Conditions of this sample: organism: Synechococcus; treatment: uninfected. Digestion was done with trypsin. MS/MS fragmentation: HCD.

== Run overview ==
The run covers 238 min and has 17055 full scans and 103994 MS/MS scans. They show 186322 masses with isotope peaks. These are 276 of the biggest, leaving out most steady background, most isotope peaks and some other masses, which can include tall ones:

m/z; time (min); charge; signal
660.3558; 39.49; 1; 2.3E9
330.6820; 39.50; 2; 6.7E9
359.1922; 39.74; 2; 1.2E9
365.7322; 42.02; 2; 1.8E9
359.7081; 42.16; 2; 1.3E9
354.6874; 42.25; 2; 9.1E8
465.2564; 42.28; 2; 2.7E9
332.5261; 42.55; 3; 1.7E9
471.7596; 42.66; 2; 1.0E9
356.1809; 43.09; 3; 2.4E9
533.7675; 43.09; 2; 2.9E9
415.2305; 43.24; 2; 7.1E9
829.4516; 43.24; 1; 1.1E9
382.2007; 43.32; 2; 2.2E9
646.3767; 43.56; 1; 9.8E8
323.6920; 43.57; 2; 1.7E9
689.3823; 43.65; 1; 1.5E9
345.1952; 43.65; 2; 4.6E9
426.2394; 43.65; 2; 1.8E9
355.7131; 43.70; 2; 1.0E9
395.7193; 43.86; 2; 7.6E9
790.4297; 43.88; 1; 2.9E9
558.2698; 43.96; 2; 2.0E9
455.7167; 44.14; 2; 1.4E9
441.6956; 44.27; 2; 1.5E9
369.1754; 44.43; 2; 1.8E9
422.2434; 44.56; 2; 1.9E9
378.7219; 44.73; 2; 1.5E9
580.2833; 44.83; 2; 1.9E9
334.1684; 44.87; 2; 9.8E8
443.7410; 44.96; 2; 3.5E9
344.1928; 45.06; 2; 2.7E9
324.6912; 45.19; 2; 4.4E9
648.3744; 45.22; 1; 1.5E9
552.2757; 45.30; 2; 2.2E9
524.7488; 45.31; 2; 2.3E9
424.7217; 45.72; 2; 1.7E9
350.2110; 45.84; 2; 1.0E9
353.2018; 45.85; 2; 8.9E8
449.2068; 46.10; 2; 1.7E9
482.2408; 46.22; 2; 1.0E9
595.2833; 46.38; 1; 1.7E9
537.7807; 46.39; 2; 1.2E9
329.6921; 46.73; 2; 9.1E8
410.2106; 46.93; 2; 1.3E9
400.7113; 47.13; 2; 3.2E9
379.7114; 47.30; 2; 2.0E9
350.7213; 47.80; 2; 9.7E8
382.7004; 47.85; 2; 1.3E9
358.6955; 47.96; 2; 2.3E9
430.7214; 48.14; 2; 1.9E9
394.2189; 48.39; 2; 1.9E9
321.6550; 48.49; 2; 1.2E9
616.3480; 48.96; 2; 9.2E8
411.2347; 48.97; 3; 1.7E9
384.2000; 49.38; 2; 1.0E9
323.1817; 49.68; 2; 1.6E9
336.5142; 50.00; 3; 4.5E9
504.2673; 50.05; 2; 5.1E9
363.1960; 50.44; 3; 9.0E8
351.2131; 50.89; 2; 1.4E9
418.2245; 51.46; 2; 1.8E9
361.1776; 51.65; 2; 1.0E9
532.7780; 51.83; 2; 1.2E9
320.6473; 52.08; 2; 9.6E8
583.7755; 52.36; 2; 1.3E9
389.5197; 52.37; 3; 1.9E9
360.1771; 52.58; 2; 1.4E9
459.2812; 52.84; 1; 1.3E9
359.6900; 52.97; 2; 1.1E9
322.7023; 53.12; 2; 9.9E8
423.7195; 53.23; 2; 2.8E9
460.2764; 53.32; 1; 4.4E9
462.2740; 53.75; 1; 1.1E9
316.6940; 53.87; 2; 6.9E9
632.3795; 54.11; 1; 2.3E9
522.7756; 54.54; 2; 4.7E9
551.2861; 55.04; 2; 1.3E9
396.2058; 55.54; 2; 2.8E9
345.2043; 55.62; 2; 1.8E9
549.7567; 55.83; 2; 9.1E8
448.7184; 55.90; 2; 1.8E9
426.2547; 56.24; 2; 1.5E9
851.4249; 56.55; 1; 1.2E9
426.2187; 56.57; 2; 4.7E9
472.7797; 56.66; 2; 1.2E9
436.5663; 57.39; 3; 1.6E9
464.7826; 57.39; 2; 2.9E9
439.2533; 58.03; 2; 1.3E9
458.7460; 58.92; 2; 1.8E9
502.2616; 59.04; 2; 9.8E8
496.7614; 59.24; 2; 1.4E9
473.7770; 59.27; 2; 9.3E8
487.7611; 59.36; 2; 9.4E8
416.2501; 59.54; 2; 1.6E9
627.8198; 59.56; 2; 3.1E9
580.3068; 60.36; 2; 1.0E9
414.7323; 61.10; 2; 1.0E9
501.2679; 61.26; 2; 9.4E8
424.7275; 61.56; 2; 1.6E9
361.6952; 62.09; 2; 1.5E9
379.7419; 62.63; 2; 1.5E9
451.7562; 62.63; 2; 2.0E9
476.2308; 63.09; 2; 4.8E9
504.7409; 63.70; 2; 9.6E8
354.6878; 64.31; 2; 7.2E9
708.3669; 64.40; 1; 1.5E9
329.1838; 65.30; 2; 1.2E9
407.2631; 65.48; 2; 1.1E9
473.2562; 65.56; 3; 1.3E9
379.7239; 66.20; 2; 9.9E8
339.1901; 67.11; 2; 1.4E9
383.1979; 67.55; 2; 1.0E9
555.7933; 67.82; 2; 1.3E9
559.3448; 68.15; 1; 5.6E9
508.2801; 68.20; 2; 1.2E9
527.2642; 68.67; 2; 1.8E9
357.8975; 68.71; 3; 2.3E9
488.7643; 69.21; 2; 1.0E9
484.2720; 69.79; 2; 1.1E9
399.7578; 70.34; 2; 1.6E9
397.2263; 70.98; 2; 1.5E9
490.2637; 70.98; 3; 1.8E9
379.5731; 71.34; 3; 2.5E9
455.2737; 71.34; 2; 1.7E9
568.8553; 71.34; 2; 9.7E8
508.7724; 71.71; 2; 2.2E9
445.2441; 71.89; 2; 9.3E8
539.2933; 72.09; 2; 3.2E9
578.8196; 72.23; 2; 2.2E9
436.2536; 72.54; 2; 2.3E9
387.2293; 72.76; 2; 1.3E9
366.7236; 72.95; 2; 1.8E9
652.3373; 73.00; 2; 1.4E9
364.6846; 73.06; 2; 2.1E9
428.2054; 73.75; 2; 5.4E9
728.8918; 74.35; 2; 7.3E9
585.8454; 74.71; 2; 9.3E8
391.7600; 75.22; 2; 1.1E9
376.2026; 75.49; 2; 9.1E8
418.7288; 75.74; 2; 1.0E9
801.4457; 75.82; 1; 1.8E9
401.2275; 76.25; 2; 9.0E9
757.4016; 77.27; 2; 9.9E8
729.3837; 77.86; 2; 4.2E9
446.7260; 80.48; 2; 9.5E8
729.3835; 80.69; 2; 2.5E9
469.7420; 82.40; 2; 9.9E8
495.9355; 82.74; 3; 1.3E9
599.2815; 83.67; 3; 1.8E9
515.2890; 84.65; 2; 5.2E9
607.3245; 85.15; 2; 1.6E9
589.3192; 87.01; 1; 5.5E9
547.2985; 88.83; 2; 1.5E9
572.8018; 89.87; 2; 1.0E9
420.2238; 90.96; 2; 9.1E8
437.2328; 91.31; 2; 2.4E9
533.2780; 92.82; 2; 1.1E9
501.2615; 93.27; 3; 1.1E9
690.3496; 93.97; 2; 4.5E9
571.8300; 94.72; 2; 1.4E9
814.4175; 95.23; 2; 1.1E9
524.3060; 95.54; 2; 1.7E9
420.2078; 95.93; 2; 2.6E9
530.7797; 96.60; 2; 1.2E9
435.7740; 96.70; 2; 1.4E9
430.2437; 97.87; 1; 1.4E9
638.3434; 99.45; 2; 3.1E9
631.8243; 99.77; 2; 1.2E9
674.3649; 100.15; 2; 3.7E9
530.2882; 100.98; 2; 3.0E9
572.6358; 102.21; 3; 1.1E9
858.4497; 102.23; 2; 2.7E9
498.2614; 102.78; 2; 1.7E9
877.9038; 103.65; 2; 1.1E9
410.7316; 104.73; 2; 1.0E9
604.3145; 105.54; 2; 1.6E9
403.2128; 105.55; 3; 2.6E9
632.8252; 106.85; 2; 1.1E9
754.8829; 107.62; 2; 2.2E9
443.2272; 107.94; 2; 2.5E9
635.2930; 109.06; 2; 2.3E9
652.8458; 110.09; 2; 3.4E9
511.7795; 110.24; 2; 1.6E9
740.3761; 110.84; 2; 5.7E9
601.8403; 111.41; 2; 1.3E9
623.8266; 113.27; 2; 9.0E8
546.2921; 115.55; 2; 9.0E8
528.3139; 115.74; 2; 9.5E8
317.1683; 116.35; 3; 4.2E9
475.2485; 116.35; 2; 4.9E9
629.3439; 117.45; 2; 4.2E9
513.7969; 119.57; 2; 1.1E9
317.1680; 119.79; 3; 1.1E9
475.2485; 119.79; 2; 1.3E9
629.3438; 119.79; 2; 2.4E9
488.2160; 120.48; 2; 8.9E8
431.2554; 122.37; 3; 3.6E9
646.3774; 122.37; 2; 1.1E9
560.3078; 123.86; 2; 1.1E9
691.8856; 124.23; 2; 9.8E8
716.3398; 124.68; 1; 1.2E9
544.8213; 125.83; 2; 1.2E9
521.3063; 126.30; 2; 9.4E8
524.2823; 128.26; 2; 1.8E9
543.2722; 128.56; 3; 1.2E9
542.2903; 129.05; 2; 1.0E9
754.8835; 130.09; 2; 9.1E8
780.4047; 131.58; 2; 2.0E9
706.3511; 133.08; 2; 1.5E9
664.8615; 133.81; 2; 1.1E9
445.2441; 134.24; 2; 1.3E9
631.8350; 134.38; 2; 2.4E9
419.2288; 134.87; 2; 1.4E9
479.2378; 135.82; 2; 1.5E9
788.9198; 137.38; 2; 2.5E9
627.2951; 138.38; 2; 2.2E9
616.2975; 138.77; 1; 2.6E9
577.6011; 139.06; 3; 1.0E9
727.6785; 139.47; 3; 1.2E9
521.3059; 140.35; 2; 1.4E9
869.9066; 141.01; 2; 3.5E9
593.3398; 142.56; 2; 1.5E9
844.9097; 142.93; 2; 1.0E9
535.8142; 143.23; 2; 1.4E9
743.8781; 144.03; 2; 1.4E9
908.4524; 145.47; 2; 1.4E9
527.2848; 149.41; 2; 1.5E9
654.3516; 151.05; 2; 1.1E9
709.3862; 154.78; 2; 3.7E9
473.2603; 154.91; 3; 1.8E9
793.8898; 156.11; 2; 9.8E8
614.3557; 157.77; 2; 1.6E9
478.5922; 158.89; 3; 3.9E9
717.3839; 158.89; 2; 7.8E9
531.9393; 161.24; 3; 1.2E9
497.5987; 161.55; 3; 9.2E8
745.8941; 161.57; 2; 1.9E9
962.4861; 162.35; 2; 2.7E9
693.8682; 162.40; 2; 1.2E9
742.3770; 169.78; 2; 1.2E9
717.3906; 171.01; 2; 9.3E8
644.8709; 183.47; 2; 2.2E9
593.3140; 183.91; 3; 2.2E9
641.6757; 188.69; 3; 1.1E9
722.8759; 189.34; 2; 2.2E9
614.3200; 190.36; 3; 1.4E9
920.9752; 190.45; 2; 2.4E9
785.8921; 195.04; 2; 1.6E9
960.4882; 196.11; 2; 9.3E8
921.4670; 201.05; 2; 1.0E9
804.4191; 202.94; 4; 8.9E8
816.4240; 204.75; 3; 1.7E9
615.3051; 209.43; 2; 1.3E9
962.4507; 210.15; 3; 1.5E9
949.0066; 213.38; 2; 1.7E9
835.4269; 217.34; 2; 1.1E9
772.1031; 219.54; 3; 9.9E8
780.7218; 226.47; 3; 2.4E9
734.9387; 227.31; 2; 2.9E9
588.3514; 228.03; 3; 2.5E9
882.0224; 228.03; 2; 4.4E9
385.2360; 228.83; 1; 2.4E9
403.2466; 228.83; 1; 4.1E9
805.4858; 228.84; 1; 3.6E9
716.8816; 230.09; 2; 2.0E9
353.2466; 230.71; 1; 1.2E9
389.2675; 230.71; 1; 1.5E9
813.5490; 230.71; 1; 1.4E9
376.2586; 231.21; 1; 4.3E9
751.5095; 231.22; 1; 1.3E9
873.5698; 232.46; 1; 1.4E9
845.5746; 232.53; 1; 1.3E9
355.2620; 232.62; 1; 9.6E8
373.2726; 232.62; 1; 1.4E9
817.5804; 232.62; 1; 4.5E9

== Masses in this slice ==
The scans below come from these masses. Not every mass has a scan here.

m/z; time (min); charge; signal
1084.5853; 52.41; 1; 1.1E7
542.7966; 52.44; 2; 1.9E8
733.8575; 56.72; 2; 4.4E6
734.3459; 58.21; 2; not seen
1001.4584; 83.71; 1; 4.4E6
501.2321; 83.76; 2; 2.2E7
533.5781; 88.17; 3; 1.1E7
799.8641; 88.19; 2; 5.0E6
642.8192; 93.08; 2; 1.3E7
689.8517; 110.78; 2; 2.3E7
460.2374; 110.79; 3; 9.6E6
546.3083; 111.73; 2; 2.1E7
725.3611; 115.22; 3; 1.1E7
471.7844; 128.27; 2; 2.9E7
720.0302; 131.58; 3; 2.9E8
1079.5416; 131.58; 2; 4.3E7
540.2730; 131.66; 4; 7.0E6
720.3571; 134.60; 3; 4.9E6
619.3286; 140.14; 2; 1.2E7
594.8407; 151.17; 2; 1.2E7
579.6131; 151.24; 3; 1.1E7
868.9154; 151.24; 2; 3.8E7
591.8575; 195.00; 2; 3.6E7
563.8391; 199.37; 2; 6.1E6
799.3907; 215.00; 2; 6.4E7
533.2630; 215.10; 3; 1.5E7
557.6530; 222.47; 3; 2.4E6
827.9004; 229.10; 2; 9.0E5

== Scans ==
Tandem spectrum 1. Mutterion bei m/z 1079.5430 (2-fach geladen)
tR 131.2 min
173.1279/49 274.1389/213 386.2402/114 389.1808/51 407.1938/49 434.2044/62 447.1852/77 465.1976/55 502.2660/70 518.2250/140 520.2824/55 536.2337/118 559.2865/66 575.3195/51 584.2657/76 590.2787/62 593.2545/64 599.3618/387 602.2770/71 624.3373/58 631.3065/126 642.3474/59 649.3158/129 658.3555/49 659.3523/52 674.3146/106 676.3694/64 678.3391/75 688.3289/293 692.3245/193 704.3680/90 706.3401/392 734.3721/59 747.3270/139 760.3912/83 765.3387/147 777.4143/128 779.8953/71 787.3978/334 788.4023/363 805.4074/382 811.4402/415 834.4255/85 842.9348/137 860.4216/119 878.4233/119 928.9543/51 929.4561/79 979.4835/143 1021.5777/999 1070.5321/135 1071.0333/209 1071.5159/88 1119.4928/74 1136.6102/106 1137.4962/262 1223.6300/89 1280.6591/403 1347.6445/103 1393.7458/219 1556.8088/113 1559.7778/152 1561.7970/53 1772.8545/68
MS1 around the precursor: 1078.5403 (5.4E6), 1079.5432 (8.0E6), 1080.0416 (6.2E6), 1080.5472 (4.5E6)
Likeliest peptide: SLTGDQYLGSDPLPDGRPAAK
P(correct): 99%
Ion assignments: y10 at 1021.5777, y8 at 811.4402, y13 at 1280.6591, y6 at 599.3618, b11 at 1137.4962, y14 at 1393.7458, precursor-NH3²⁺ at 1071.0333, b7 at 765.3387, y19²⁺ at 979.4835, b7-H2O at 747.3270, y16²⁺ at 842.9348, precursor-H2O²⁺ at 1070.5321, b8-H2O at 860.4216, b8 at 878.4233, y4 at 386.2402, y15 at 1556.8088, y11 at 1136.6102, b13 at 1347.6445, y12 at 1223.6300, y16-NH3²⁺ at 834.4255, y18²⁺ iso1 at 929.4561, b6-H2O at 584.2657, b11-H2O at 1119.4928, b6 at 602.2770, b17 at 1772.8545, y18²⁺ at 928.9543, a2 at 173.1279

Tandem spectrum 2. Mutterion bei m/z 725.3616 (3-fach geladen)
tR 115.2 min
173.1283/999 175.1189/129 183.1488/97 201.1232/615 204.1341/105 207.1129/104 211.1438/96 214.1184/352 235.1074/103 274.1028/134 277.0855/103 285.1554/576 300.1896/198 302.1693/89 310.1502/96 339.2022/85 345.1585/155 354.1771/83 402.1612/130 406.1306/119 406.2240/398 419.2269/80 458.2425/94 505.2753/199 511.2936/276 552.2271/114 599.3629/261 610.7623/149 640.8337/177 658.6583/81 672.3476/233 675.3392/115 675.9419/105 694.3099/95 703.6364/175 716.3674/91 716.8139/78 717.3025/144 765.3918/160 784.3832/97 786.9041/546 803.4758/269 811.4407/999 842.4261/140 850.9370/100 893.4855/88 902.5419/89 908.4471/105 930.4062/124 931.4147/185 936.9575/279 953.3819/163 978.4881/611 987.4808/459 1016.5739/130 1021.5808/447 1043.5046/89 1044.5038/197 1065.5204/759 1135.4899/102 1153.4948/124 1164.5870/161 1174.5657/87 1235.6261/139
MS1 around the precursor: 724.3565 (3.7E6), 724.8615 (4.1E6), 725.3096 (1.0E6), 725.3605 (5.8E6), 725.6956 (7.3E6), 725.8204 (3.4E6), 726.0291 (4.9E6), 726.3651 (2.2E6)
Likeliest peptide: no peptide assigned

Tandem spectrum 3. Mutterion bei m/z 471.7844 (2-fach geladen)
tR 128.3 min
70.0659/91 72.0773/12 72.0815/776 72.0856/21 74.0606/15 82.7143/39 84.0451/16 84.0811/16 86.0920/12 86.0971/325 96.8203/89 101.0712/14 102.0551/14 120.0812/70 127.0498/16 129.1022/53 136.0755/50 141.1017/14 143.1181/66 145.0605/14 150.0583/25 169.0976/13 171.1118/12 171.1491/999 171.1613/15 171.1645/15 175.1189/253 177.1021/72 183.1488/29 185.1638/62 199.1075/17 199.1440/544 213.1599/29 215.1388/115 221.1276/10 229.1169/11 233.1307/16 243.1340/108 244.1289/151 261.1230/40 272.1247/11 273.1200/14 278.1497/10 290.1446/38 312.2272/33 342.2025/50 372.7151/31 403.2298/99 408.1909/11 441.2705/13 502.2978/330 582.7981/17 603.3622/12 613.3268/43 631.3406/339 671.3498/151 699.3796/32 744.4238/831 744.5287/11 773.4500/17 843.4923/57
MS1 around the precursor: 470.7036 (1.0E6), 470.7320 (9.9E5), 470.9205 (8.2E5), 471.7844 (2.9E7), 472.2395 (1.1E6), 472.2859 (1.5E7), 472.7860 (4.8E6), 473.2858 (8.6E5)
Likeliest peptide: VVLEVLDR
P(correct): 99%
Ion assignments: a2 at 171.1491, y6 at 744.4238, V immonium at 72.0815, b2 at 199.1440, y5 at 631.3406, y4 at 502.2978, L/I immonium at 86.0971, y1 at 175.1189, LE-CO internal at 215.1388, LE internal at 243.1340, y3 at 403.2298, VL-CO internal at 185.1638, y7 at 843.4923, VLE internal at 342.2025, y5-H2O at 613.3268, y2 at 290.1446, b3 at 312.2272, y6²⁺ at 372.7151, VL internal at 213.1599, E-H2O immonium at 84.0451, E immonium at 102.0551, y2-NH3 at 273.1200, b4 at 441.2705, EV internal at 229.1169

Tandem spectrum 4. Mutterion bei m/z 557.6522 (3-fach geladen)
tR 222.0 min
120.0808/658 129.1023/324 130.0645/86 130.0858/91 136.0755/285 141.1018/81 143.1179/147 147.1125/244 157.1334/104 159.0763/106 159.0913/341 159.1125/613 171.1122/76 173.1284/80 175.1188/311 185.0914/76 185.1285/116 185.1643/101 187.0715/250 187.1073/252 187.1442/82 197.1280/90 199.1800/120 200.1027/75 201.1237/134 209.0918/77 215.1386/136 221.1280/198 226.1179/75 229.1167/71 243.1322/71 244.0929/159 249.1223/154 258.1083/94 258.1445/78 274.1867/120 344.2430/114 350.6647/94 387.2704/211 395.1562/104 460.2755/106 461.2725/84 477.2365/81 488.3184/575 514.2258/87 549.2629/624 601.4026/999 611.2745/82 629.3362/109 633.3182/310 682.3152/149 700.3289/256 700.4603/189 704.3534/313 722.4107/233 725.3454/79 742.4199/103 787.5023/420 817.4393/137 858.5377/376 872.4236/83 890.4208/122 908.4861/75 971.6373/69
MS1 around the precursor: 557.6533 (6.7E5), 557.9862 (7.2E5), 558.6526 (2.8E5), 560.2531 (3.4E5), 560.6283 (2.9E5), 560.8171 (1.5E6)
Likeliest peptide: SVDQAQALASVITLVR
P(correct): 99%
Ion assignments: y5 at 601.4026, a2 at 159.1125, y4 at 488.3184, y7 at 787.5023, y8 at 858.5377, y1 at 175.1188, b7 at 700.3289, b2 at 187.1073, y3 at 387.2704, b7-H2O at 682.3152, y2 at 274.1867, b6-H2O at 611.2745, ASV internal at 258.1445

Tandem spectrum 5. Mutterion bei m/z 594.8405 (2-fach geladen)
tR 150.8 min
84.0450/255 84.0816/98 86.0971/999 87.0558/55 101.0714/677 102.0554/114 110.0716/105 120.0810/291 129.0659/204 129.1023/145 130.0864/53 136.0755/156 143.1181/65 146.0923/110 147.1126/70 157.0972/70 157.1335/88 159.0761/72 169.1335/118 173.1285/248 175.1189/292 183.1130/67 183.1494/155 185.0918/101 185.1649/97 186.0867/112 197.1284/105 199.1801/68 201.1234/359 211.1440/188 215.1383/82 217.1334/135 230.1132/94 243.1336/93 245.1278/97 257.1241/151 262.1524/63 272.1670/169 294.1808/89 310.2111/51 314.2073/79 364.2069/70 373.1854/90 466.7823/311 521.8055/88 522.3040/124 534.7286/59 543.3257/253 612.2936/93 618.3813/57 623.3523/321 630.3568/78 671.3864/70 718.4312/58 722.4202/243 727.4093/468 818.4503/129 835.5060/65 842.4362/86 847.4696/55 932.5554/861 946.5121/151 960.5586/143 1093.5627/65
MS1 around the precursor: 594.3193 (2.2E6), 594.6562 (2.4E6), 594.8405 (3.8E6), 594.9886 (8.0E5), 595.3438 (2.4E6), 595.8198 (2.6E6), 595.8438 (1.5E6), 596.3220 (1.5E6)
Likeliest peptide: AGQPLVTFISR
P(correct): 99%
Ion assignments: L/I immonium at 86.0971, y8 at 932.5554, a2 at 101.0714, VT internal at 201.1234, y5 at 623.3523, y8²⁺ at 466.7823, y1 at 175.1189, F immonium at 120.0810, Q-NH3 immonium at 84.0450, VT-CO internal at 173.1285, y6 at 722.4202, b2 at 129.0659, PL internal at 211.1440, PL-CO internal at 183.1494, b3 at 257.1241, y4 at 522.3040, GQ internal at 186.0867, y2-NH3 at 245.1278, y9-H2O²⁺ at 521.8055, LVT internal at 314.2073, VT-H2O internal at 183.1130, y7 at 835.5060, y2 at 262.1524, PLV internal at 310.2111

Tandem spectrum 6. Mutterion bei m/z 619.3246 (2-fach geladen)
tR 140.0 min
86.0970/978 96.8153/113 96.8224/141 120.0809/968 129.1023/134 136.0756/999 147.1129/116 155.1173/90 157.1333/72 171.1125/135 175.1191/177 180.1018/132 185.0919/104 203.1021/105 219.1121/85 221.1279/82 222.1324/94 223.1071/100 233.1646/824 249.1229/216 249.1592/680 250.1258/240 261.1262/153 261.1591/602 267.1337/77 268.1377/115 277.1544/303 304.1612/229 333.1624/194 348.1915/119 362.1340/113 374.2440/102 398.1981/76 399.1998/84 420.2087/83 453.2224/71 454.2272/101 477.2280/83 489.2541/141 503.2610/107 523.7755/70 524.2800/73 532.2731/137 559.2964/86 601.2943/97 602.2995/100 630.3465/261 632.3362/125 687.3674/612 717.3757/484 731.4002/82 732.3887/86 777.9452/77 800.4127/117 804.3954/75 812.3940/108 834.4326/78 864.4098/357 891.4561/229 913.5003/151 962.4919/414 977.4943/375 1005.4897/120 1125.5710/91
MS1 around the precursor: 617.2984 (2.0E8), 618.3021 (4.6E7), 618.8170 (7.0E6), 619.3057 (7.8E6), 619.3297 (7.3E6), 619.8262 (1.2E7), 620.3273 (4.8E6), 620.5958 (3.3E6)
Likeliest peptide: LFLM(ox)SPIDSAK
P(correct): 90%
Ion assignments: L/I immonium at 86.0970, F immonium at 120.0809, a2 at 233.1646, b2 at 261.1591, y7 at 717.3757, y9 at 977.4943, y8 at 864.4098, y6 at 630.3465, y9-CH4SO at 913.5003, y9²⁺ at 489.2541, y1-H2O at 129.1023, y8-CH4SO at 800.4127, y1 at 147.1129, b3 at 374.2440, y4 at 420.2087

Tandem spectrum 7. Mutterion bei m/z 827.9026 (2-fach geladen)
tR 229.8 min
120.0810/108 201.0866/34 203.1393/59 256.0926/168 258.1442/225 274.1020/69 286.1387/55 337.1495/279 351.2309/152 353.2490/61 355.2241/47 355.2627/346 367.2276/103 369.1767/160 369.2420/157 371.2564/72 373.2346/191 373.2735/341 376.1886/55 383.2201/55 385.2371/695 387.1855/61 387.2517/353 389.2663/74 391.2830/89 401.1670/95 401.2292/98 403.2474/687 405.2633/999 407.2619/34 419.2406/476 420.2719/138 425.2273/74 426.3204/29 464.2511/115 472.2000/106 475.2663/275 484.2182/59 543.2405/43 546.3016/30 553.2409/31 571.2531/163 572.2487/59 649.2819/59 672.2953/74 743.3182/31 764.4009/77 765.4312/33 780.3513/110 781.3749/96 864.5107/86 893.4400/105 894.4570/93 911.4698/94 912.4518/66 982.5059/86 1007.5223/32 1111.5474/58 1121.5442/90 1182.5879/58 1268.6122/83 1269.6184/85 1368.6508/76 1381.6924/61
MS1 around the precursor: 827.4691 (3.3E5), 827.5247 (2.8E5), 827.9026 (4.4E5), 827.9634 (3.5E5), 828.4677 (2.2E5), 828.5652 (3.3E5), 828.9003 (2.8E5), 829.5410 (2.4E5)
Likeliest peptide: (cam)-DTLFDLLDSNPGYK
P(correct): 25%
Next best: D(cam)TLFDLLDSNPGYK (10%)
Ion assignments, assuming the first: b2-H2O at 256.0926, b3-H2O at 369.1767, y4 at 464.2511, y7 at 780.3513, F immonium at 120.0810, y8 at 893.4400, y10 at 1121.5442, y11 iso1 at 1269.6184, y11 at 1268.6122, b2 at 274.1020, b3 at 387.1855, y12 at 1381.6924, b5 at 649.2819

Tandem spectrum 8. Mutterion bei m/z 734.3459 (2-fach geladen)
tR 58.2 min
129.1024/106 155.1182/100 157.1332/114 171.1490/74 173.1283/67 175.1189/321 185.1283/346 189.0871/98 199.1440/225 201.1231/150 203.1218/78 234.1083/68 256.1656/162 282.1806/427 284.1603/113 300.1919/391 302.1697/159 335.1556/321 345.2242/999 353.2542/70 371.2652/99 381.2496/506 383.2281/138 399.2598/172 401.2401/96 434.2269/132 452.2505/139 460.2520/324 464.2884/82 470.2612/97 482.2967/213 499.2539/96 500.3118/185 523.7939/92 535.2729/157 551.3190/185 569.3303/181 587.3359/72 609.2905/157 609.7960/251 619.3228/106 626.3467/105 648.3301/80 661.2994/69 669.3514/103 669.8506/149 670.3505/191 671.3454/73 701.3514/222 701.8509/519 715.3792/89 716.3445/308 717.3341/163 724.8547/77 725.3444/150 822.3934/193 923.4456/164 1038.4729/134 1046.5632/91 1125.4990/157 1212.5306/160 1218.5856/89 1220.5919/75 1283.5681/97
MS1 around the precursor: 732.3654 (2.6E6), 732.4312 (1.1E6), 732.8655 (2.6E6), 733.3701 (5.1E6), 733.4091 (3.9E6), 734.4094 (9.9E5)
Likeliest peptide: LAASSDTSSSSGLQ(deam)R
P(correct): 95%
Ion assignments: b2 at 185.1283, y1 at 175.1189, y8 at 822.3934, y9 at 923.4456, b3 at 256.1656, y12 at 1212.5306, y11 at 1125.4990, precursor-H2O²⁺ at 725.3444, y10 at 1038.4729, a2 at 157.1332, y13 at 1283.5681, y6 at 648.3301

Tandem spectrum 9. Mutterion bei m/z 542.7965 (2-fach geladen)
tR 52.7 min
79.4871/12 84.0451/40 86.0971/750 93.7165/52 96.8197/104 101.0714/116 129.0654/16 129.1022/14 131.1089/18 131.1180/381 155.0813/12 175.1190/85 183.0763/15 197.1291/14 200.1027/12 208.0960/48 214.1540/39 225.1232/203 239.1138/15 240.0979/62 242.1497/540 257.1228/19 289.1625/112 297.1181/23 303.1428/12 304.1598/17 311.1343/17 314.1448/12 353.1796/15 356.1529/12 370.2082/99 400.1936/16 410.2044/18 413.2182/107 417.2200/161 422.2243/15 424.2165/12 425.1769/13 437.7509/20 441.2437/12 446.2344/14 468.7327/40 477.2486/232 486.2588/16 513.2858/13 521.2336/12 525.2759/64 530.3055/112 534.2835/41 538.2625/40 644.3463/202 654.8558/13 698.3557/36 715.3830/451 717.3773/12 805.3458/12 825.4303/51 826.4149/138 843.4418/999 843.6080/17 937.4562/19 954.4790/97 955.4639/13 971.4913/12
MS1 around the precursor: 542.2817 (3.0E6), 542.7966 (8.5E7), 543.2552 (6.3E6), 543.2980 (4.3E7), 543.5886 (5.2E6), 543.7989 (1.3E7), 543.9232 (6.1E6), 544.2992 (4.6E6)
Likeliest peptide: LQQANLQNR
P(correct): 99%
Ion assignments: y7 at 843.4418, L/I immonium at 86.0971, b2 at 242.1497, y6 at 715.3830, b2-NH3 at 225.1232, y5 at 644.3463, y3 at 417.2200, y7-NH3 at 826.4149, Q immonium at 101.0714, y4 at 530.3055, y2 at 289.1625, b3 at 370.2082, y8-NH3 at 954.4790, y1 at 175.1190, precursor-NH3²⁺ at 534.2835, Q-NH3 immonium at 84.0451, b5-NH3 at 538.2625, a2 at 214.1540, y6-NH3 at 698.3557, QQ internal at 257.1228, y3-NH3 at 400.1936, y8²⁺ at 486.2588, y7²⁺ at 422.2243, b3-NH3 at 353.1796, QA internal at 200.1027, b4 at 441.2437, QAN internal at 314.1448, b4-NH3 at 424.2165

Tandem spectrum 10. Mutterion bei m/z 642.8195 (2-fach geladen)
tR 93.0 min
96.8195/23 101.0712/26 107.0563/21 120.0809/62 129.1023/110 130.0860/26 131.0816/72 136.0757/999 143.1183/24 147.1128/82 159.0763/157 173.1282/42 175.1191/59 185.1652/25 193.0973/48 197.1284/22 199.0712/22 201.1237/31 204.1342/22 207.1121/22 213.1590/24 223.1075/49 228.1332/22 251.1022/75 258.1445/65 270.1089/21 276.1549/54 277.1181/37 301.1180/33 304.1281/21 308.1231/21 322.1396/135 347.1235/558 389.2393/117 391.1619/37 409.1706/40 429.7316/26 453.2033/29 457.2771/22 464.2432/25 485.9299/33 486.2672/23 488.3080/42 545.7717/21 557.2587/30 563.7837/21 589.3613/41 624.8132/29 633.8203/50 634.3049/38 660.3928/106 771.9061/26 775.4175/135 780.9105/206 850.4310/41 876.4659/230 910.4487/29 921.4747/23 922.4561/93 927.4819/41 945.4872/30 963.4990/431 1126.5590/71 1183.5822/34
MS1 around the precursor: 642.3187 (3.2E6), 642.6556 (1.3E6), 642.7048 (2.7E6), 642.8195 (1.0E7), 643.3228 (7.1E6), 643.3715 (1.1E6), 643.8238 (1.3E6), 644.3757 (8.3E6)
Likeliest peptide: TGYSTDATVLEK
P(correct): 99%
Ion assignments: Y immonium at 136.0757, y9 at 963.4990, y8 at 876.4659, b2 at 159.0763, y7 at 775.4175, b3 at 322.1396, y3 at 389.2393, y1-H2O at 129.1023, y6 at 660.3928, y1 at 147.1128, YS internal at 251.1022, a2 at 131.0816, y10 at 1126.5590, y2-H2O at 258.1445, y2 at 276.1549, precursor-H2O²⁺ at 633.8203, YS-CO internal at 223.1075, TV-CO internal at 173.1282, y4 at 488.3080, y5 at 589.3613, b4 at 409.1706, precursor-NH3²⁺ at 634.3049, b4-H2O at 391.1619, y11 at 1183.5822, TV internal at 201.1237, y9-H2O at 945.4872, y1-NH3 at 130.0860, y8-H2O²⁺ at 429.7316, VL-CO internal at 185.1652, VL internal at 213.1590, b3-H2O at 304.1281, y10²⁺ at 563.7837, GYS internal at 308.1231

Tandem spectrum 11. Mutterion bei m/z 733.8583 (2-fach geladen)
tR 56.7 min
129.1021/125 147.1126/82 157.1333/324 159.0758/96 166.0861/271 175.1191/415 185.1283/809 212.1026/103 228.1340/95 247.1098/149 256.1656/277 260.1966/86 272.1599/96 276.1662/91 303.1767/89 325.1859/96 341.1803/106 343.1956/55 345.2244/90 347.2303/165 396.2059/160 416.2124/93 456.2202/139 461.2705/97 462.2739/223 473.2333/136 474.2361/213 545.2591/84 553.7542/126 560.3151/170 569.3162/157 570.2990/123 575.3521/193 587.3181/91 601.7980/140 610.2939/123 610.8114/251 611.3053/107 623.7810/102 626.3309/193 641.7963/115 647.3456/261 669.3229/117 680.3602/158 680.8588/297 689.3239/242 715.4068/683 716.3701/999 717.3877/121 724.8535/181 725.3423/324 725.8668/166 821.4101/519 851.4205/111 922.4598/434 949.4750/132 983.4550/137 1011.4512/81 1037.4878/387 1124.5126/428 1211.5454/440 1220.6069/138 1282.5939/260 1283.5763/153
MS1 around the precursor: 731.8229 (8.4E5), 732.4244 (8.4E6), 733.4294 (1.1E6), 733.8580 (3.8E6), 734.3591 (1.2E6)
Compared with scan 8, the neutral mass is about 0.98 Da lighter. Shared peaks include that scan's b2, b3 and y1. Moved by the same mass: that scan's y6 to 647.3456, y8 to 821.4101, y9 to 922.4598, y10 to 1037.4878, y11 to 1124.5126.
Likeliest peptide: LAASSDTSSSSGLQR
P(correct): 99%
Ion assignments: y7-H2O at 716.3701, b2 at 185.1283, y8 at 821.4101, y12 at 1211.5454, y9 at 922.4598, y11 at 1124.5126, y1 at 175.1191, y10 at 1037.4878, precursor-NH3²⁺ at 725.3423, a2 at 157.1333, b3 at 256.1656, y6 at 647.3456, y13 at 1282.5939, precursor-H2O²⁺ at 724.8535, y5 at 560.3151, y11-H2O²⁺ at 553.7542, y13²⁺ at 641.7963, b4-H2O at 325.1859, AS internal at 159.0758, y2 at 303.1767, b6 at 545.2591, b4 at 343.1956

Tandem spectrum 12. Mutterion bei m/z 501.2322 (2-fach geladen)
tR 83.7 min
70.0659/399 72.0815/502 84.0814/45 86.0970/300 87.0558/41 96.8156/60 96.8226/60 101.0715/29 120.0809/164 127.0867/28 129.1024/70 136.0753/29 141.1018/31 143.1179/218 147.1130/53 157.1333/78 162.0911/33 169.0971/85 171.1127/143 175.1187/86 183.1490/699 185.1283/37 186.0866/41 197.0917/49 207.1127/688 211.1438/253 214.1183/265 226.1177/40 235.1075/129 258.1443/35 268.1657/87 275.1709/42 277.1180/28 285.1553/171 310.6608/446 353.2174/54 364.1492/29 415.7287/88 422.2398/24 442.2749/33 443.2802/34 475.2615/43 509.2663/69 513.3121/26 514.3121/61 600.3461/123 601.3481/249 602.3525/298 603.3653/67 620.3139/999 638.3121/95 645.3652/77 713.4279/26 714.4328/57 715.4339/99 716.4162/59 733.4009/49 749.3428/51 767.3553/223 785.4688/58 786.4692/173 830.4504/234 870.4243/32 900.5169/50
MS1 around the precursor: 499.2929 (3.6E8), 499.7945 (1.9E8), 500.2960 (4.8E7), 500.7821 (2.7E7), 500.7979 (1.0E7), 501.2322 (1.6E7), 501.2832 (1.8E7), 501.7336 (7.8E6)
Likeliest peptide: SFEESFQK
P(correct): 99%
Ion assignments: a2 at 207.1127, y6 at 767.3553, F immonium at 120.0809, b2 at 235.1075, y5 at 638.3121, y1-H2O at 129.1024, y4 at 509.2663, y1 at 147.1130, y6-H2O at 749.3428, K-NH3 immonium at 84.0814, y2 at 275.1709, y2-NH3 at 258.1443, b3 at 364.1492, Q immonium at 101.0715, y3 at 422.2398

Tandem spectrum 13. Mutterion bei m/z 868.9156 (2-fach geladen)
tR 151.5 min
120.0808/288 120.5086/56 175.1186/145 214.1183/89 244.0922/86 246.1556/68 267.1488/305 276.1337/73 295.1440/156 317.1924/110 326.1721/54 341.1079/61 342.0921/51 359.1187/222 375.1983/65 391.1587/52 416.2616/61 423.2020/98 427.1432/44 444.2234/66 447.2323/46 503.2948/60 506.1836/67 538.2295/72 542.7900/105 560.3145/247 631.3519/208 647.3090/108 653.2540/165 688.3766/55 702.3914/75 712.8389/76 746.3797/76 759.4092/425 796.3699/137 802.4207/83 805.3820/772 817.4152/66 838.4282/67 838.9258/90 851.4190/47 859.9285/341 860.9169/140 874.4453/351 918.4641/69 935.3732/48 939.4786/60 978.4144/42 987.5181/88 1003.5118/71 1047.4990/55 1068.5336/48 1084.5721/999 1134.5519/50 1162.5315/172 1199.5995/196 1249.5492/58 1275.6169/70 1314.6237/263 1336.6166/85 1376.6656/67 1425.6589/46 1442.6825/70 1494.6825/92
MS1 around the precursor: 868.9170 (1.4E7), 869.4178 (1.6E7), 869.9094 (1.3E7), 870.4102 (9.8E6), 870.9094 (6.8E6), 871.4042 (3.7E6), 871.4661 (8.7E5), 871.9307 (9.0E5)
Likeliest peptide: FFQDDPLDGAAGSVAAR
P(correct): 99%
Ion assignments: y12 at 1084.5721, y9 at 759.4092, a2 at 267.1488, F immonium at 120.0808, y14 at 1314.6237, y6 at 560.3145, QDD internal at 359.1187, y7 at 631.3519, y13 at 1199.5995, b5 at 653.2540, b2 at 295.1440, y1 at 175.1186, y3 at 317.1924, y12²⁺ at 542.7900, b3 at 423.2020, y11 at 987.5181, QD internal at 244.0922, y15-H2O²⁺ at 712.8389, y8 at 702.3914, FQ internal at 276.1337, b4 at 538.2295, y15 at 1442.6825, y2 at 246.1556, FQDD internal at 506.1836, y4 at 416.2616, y5 at 503.2948, DPL internal at 326.1721, FQD internal at 391.1587, y15-NH3 at 1425.6589, b8 at 978.4144
Likely also present: FPSASDMESVQGSIQR/2 at m/z 869.91, with y6 at 688.3766, y9 at 1003.5118, y10 at 1134.5519, y12 at 1336.6166, y14 at 1494.6825

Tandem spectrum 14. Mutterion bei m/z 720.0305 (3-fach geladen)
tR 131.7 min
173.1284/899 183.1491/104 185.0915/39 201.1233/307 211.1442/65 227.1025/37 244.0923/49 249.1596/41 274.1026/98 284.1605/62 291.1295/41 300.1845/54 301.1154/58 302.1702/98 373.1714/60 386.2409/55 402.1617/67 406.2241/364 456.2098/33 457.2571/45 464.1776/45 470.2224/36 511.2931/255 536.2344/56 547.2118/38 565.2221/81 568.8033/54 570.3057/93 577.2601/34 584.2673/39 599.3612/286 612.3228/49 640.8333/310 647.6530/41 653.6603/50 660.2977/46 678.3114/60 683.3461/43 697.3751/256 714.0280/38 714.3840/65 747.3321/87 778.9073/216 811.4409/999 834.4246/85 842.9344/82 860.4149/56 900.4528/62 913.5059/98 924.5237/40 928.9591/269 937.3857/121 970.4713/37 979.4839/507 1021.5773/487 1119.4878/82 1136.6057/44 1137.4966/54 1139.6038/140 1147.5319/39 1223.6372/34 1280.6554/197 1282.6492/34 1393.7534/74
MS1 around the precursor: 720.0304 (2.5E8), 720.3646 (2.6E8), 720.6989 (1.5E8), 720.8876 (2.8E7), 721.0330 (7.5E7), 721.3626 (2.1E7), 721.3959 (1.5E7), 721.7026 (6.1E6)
The same neutral mass as scan 1, in a different charge state. Recurring here: scan 1's y10, y11, y12, y13, y14, y16²⁺, y18²⁺ and y19²⁺.
Likeliest peptide: SLTGDQYLGSDPLPDGRPAAK
P(correct): 99%
Ion assignments: y8 at 811.4409, a2 at 173.1284, y19²⁺ at 979.4839, y10 at 1021.5773, y8²⁺ at 406.2241, y13²⁺ at 640.8333, b2 at 201.1233, y6 at 599.3612, y18²⁺ at 928.9591, y14²⁺ at 697.3751, y10²⁺ at 511.2931, y15²⁺ at 778.9073, y13 at 1280.6554, PL-CO internal at 183.1491, TGD internal at 274.1026, b3 at 302.1702, b7-H2O at 747.3321, y16-NH3²⁺ at 834.4246, b11-H2O at 1119.4878, y16²⁺ at 842.9344, y14 at 1393.7534, TGDQ internal at 402.1617, y7 at 714.3840, PL internal at 211.1442, y17²⁺ at 900.4528, b3-H2O at 284.1605, LGSD internal at 373.1714, GDQ internal at 301.1154, b8-H2O at 860.4149, y4 at 386.2409, y6²⁺ at 300.1845, y11²⁺ at 568.8033, b11 at 1137.4966, y12²⁺ at 612.3228, DQ internal at 244.0923, GDQY internal at 464.1776, y11 at 1136.6057, y9 at 924.5237, b6-H2O at 584.2673, precursor-H2O³⁺ at 714.0280, y19-H2O²⁺ at 970.4713, y12 at 1223.6372, b5-H2O at 456.2098

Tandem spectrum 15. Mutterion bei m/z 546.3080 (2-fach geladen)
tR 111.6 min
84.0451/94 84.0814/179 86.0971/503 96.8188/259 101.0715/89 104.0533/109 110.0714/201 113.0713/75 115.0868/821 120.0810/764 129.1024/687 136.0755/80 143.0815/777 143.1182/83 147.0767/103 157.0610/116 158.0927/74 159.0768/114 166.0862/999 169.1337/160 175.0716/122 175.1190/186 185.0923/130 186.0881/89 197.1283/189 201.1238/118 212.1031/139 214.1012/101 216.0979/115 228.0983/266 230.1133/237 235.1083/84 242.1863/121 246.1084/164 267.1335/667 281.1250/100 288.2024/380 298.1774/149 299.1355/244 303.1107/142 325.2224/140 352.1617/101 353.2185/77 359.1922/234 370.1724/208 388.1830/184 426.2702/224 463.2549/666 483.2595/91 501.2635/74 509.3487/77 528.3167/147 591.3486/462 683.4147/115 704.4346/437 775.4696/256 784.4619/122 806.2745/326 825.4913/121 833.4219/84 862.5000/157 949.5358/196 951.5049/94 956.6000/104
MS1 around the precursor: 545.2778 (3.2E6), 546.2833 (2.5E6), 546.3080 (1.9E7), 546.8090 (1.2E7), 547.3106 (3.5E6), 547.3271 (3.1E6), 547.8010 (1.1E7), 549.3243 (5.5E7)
Likeliest peptide: none found

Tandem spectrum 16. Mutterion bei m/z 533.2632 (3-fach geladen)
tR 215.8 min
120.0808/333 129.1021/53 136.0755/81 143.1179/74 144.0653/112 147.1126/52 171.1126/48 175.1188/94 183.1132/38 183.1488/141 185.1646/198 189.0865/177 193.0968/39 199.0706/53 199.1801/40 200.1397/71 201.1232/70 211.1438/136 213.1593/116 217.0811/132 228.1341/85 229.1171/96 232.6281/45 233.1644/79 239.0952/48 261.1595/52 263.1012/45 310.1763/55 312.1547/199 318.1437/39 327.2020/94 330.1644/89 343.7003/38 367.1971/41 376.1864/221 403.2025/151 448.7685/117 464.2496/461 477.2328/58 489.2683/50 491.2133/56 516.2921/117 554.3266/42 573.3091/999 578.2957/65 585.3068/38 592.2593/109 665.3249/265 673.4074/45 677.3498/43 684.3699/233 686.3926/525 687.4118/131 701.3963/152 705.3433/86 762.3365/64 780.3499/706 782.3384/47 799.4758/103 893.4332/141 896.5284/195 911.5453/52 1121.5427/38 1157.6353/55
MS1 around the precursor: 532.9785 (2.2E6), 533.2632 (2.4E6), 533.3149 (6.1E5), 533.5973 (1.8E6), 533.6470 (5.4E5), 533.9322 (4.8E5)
Likeliest peptide: DTLFDLLDSNPGYK
P(correct): 99%
Ion assignments: y7 at 780.3499, y4 at 464.2496, F immonium at 120.0808, y6 at 665.3249, LFD internal at 376.1864, b3-H2O at 312.1547, a2 at 189.0865, y8 at 893.4332, b2 at 217.0811, b5 at 592.2593, b3 at 330.1644, b6 at 705.3433, Y immonium at 136.0755, y5 at 578.2957, y7-H2O at 762.3365, b4 at 477.2328, y2 at 310.1763, y1-H2O at 129.1021, b2-H2O at 199.0706, y1 at 147.1126, LFDL internal at 489.2683, y4²⁺ at 232.6281, a6 at 677.3498, y3 at 367.1971, PGY internal at 318.1437, y10 at 1121.5427
Likely also present: VLNLGGFPLIGINNR/3 at m/z 532.98, with y1 at 175.1188, b2 at 213.1593, b3 at 327.2020, y3 at 403.2025, b6 at 554.3266, y5 at 573.3091, y6 at 686.3926, b7 at 701.3963, y7 at 799.4758, y8 at 896.5284, y11 at 1157.6353

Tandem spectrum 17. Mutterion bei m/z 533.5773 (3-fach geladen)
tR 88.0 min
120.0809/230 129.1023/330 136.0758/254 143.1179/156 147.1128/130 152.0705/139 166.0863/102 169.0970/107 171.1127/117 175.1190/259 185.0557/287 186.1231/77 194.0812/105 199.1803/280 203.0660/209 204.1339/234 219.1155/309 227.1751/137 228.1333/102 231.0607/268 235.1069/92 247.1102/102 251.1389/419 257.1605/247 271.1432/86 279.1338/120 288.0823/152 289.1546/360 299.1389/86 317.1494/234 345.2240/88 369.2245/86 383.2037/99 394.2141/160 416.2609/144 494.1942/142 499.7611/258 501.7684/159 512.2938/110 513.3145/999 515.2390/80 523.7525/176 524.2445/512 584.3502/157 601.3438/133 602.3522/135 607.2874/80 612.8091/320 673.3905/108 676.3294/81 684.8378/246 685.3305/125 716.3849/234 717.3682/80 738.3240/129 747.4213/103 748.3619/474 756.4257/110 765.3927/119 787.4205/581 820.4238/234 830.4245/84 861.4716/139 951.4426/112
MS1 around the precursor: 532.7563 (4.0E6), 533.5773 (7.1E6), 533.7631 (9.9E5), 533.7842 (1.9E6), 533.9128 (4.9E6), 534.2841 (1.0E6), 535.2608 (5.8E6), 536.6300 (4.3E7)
Likeliest peptide: DDGSPEHNYAPAIGR
P(correct): 99%
Ion assignments: y5 at 513.3145, y11²⁺ at 612.8091, b2 at 231.0607, y1 at 175.1190, y9²⁺ at 499.7611, Y immonium at 136.0758, y5²⁺ at 257.1605, y13²⁺ at 684.8378, a2 at 203.0660, y6 at 584.3502, b3 at 288.0823, y4 at 416.2609, y7 at 747.4213, y3 at 345.2240
Likely also present: IGGVMIM(ox)GDR/2 at m/z 532.77, with b2 at 171.1127, b3 at 228.1333, y5 at 607.2874, y6 at 738.3240, y9 at 951.4426

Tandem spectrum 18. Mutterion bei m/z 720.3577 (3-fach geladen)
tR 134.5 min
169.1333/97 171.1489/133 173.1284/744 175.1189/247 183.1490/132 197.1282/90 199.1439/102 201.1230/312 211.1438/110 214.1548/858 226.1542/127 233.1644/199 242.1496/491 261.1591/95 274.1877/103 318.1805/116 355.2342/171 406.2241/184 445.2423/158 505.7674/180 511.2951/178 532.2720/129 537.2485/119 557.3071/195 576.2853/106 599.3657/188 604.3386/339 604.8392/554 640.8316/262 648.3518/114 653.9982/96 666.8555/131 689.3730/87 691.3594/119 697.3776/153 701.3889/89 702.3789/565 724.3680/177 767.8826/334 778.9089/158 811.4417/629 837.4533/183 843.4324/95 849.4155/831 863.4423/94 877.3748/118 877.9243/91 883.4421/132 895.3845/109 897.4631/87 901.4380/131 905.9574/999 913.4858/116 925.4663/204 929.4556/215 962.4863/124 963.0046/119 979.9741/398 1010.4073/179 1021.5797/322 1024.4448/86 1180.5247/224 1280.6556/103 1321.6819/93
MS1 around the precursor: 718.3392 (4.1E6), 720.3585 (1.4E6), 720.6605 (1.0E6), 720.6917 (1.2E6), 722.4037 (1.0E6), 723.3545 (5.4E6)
Relative to scan 1, this peptide measures about 0.98 Da heavier. The peaks in common include scan 1's y6, y8, y10 and y13. Shifted by that mass, divided by the ion's charge: that scan's y16²⁺ to 843.4324, y18²⁺ to 929.4556, y19²⁺ to 979.9741.
Likeliest peptide: SLTGDQ(deam)YLGSDPLPDGRPAAK
P(correct): 90%
Ion assignments: a2 at 173.1284, y8 at 811.4417, y19²⁺ at 979.9741, y10 at 1021.5797, b2 at 201.1230, y13²⁺ at 640.8316, y18²⁺ at 929.4556, y6 at 599.3657, y8²⁺ at 406.2241, y10²⁺ at 511.2951, y15²⁺ at 778.9089, y14²⁺ at 697.3776, y13 at 1280.6556, y16²⁺ at 843.4324

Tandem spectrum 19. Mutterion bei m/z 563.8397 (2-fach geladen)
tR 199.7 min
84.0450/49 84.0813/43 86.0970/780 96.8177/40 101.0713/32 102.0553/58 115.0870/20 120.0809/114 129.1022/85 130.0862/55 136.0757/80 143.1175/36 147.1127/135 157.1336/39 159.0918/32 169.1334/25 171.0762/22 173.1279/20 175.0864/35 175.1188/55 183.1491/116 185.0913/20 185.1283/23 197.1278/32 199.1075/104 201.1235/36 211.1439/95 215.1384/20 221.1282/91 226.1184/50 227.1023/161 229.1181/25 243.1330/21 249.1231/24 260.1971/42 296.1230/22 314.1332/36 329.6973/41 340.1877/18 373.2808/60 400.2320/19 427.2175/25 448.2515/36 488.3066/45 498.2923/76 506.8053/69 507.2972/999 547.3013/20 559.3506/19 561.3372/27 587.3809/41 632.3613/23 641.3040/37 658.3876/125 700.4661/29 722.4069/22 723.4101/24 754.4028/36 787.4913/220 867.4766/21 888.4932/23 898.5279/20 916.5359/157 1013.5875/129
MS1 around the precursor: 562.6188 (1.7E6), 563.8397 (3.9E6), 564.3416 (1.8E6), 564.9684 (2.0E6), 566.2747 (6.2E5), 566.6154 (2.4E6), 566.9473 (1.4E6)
Likeliest peptide: IPQ(deam)SLVDLLK
P(correct): 99%
Ion assignments: y9²⁺ at 507.2972, L/I immonium at 86.0970, y7 at 787.4913, PQ(deam) internal at 227.1023, y8 at 916.5359, y1 at 147.1127, y9 at 1013.5875, a2 at 183.1491, PQ(deam)-CO internal at 199.1075, b2 at 211.1439, y1-H2O at 129.1022, y9-H2O²⁺ at 498.2923, y3 at 373.2808, y1-NH3 at 130.0862, y4 at 488.3066, K-NH3 immonium at 84.0813, y2 at 260.1971, y5 at 587.3809, b7 at 754.4028, SL internal at 201.1235, PQ(deam)S internal at 314.1332, y6 at 700.4661, DL internal at 229.1181, b4 at 427.2175, PQ(deam)S-H2O internal at 296.1230, b8 at 867.4766, y8-H2O at 898.5279, SL-CO internal at 173.1279, b3 at 340.1877

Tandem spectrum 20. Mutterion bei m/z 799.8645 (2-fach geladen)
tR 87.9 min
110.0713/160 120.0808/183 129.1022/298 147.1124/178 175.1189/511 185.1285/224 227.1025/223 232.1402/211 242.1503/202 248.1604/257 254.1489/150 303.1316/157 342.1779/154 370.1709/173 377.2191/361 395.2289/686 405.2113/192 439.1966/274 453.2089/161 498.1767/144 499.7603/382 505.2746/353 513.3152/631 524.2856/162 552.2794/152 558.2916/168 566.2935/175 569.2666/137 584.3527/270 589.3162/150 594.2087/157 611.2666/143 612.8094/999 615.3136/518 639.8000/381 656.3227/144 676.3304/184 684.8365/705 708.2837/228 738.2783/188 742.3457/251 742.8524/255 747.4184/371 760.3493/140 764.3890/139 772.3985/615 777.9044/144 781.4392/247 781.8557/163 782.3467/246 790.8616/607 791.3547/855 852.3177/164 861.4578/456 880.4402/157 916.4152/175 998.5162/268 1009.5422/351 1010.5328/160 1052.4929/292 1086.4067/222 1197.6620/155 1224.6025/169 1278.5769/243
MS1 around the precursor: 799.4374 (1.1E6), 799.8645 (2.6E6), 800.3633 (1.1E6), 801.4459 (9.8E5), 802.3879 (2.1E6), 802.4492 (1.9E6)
The same neutral mass as scan 17, at another charge and at about the same time. The peaks in common include that scan's y1, y5, y6, y7, y9²⁺, y11²⁺ and y13²⁺.
Likeliest peptide: DDGSPEHNYAPAIGR
P(correct): 99%
Ion assignments: y11²⁺ at 612.8094, precursor-NH3²⁺ at 791.3547, y13²⁺ at 684.8365, y5 at 513.3152, precursor-H2O²⁺ at 790.8616, y1 at 175.1189, y8 at 861.4578, y9²⁺ at 499.7603, y7 at 747.4184, y6 at 584.3527, y9 at 998.5162, y14²⁺ iso1 at 742.8524, y14²⁺ at 742.3457, AI internal at 185.1285, PE internal at 227.1025, b10 at 1086.4067, y2 at 232.1402, AIG internal at 242.1503, b7 at 738.2783, y13-NH3²⁺ at 676.3304, y11 at 1224.6025, b8 at 852.3177, H immonium at 110.0713, y12²⁺ at 656.3227

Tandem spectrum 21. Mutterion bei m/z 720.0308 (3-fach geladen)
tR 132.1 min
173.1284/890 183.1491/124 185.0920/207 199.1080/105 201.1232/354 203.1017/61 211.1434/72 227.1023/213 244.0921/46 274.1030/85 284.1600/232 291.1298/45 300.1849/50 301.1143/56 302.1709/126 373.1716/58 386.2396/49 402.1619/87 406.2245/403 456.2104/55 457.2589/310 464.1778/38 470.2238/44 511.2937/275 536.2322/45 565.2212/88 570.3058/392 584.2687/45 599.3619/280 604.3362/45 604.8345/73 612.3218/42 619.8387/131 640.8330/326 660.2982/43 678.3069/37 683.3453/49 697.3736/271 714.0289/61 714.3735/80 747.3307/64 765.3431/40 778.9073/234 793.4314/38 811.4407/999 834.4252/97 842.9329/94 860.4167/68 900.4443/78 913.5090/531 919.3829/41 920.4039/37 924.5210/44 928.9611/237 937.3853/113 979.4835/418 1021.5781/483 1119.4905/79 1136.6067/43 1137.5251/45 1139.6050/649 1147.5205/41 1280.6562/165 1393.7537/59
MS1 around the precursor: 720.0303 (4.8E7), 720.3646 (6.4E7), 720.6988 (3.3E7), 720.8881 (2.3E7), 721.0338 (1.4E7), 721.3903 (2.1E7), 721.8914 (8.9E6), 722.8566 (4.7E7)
The same neutral mass as scan 1, at another charge. Recurring here: scan 1's y8, y10, y11, y13, y14, y16²⁺, y18²⁺ and y19²⁺.
Likeliest peptide: SLTGDQYLGSDPLPDGRPAAK
P(correct): 99%
Ion assignments: y8 at 811.4407, a2 at 173.1284, y10 at 1021.5781, y19²⁺ at 979.4835, y8²⁺ at 406.2245, b2 at 201.1232, y13²⁺ at 640.8330, y6 at 599.3619, y10²⁺ at 511.2937, y14²⁺ at 697.3736, y18²⁺ at 928.9611, y15²⁺ at 778.9073, b3-H2O at 284.1600, y13 at 1280.6562, b3 at 302.1709, PL-CO internal at 183.1491, y16-NH3²⁺ at 834.4252, y16²⁺ at 842.9329, TGDQ internal at 402.1619, TGD internal at 274.1030, b11-H2O at 1119.4905, y17²⁺ at 900.4443, PL internal at 211.1434, b8-H2O at 860.4167, b7-H2O at 747.3307, precursor-H2O³⁺ at 714.0289, y14 at 1393.7537, LGSD internal at 373.1716, GDQ internal at 301.1143, b5-H2O at 456.2104, y6²⁺ at 300.1849, y4 at 386.2396, DQ internal at 244.0921, b6-H2O at 584.2687, y9 at 924.5210, y11 at 1136.6067, y12²⁺ at 612.3218, b7 at 765.3431, y8-H2O at 793.4314, GDQY internal at 464.1778

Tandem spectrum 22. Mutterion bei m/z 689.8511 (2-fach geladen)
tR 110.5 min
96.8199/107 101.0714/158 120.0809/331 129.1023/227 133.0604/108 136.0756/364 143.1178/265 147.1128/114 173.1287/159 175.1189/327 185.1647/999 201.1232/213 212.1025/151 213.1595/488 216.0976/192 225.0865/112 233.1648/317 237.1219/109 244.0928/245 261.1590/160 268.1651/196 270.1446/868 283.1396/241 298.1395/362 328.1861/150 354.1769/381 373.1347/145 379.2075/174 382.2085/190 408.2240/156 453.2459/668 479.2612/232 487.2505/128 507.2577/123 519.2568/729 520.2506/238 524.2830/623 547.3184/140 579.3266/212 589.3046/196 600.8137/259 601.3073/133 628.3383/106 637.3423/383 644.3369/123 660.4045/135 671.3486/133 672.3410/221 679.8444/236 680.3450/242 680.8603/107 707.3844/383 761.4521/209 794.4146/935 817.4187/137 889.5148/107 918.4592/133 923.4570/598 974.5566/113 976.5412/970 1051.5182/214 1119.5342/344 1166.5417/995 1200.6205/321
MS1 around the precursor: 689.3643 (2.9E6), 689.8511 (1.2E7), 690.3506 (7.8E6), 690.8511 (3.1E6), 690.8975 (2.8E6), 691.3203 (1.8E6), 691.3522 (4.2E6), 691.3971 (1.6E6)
Likeliest peptide: IVDQESGASLGFR
P(correct): 99%
Ion assignments: a2 at 185.1647, y11 at 1166.5417, y8 at 794.4146, y9 at 923.4570, b2 at 213.1595, y7 at 707.3844, F immonium at 120.0809, y1 at 175.1189, y10 at 1051.5182, y5 at 579.3266, SGA internal at 216.0976, y3 at 379.2075, Q immonium at 101.0714, b3 at 328.1861, DQE internal at 373.1347

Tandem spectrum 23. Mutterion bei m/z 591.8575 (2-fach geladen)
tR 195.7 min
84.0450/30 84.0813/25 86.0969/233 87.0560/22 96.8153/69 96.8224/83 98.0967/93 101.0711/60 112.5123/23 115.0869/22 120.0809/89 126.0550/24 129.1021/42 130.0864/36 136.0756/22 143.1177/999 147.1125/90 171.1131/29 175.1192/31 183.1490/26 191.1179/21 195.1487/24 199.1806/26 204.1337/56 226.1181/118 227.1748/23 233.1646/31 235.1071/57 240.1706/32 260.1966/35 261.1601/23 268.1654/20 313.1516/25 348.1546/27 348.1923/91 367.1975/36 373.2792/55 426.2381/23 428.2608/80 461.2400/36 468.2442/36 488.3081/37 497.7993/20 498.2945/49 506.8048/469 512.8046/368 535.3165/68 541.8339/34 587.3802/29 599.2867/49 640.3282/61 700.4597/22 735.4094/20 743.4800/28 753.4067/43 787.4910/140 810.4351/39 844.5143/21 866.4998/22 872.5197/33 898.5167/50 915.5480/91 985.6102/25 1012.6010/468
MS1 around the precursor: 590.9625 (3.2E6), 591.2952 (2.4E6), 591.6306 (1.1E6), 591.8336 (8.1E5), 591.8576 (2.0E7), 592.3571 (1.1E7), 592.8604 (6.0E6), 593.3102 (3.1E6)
Compared with scan 19, the neutral mass is about 56.04 Da heavier. Recurring here: that scan's y1, y2, y3, y4, y5, y6 and y7. Moved by the same mass: that scan's b7 to 810.4351.
Likeliest peptide: (cam)-IPQSLVDLLK
P(correct): 90%
Ion assignments: a1 at 143.1177, y9²⁺ at 506.8048, y9 at 1012.6010, L/I immonium at 86.0969, y7 at 787.4910, PQ internal at 226.1181, y8 at 915.5480, y1 at 147.1125, PQSLVD internal at 640.3282, Q immonium at 101.0711, y3 at 373.2792, y8-NH3 at 898.5167, y9-NH3²⁺ at 498.2945, y1-H2O at 129.1021, b7 at 810.4351, y4 at 488.3081, y1-NH3 at 130.0864, y2 at 260.1966, a2 at 240.1706, Q-NH3 immonium at 84.0450, y5 at 587.3802, b1 at 171.1131, LL-CO internal at 199.1806, PQS internal at 313.1516, K-NH3 immonium at 84.0813, LL internal at 227.1748, y6 at 700.4597, y9-H2O²⁺ at 497.7993, b2 at 268.1654

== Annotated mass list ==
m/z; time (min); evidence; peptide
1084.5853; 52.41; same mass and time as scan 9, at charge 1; LQQANLQNR
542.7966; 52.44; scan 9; LQQANLQNR
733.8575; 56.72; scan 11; LAASSDTSSSSGLQR
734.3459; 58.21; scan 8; LAASSDTSSSSGLQ(deam)R
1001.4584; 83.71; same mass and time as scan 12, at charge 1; SFEESFQK
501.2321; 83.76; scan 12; SFEESFQK
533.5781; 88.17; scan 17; DDGSPEHNYAPAIGR
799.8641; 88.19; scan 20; DDGSPEHNYAPAIGR
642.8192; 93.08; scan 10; TGYSTDATVLEK
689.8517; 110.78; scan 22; IVDQESGASLGFR
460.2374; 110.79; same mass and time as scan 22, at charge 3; IVDQESGASLGFR
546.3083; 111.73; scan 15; not assigned
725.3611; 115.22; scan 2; not assigned
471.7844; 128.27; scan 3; VVLEVLDR
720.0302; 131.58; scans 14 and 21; SLTGDQYLGSDPLPDGRPAAK
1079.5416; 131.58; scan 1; SLTGDQYLGSDPLPDGRPAAK
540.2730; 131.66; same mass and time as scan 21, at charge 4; SLTGDQYLGSDPLPDGRPAAK
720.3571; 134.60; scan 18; SLTGDQ(deam)YLGSDPLPDGRPAAK
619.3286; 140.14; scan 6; LFLM(ox)SPIDSAK
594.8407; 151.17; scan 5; AGQPLVTFISR
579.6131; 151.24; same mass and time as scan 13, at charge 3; FFQDDPLDGAAGSVAAR
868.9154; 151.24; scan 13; FFQDDPLDGAAGSVAAR
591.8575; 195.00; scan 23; (cam)-IPQSLVDLLK
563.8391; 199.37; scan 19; IPQ(deam)SLVDLLK
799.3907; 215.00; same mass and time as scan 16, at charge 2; DTLFDLLDSNPGYK
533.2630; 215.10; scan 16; DTLFDLLDSNPGYK
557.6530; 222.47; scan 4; SVDQAQALASVITLVR
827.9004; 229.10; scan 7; (cam)-DTLFDLLDSNPGYK (only a guess)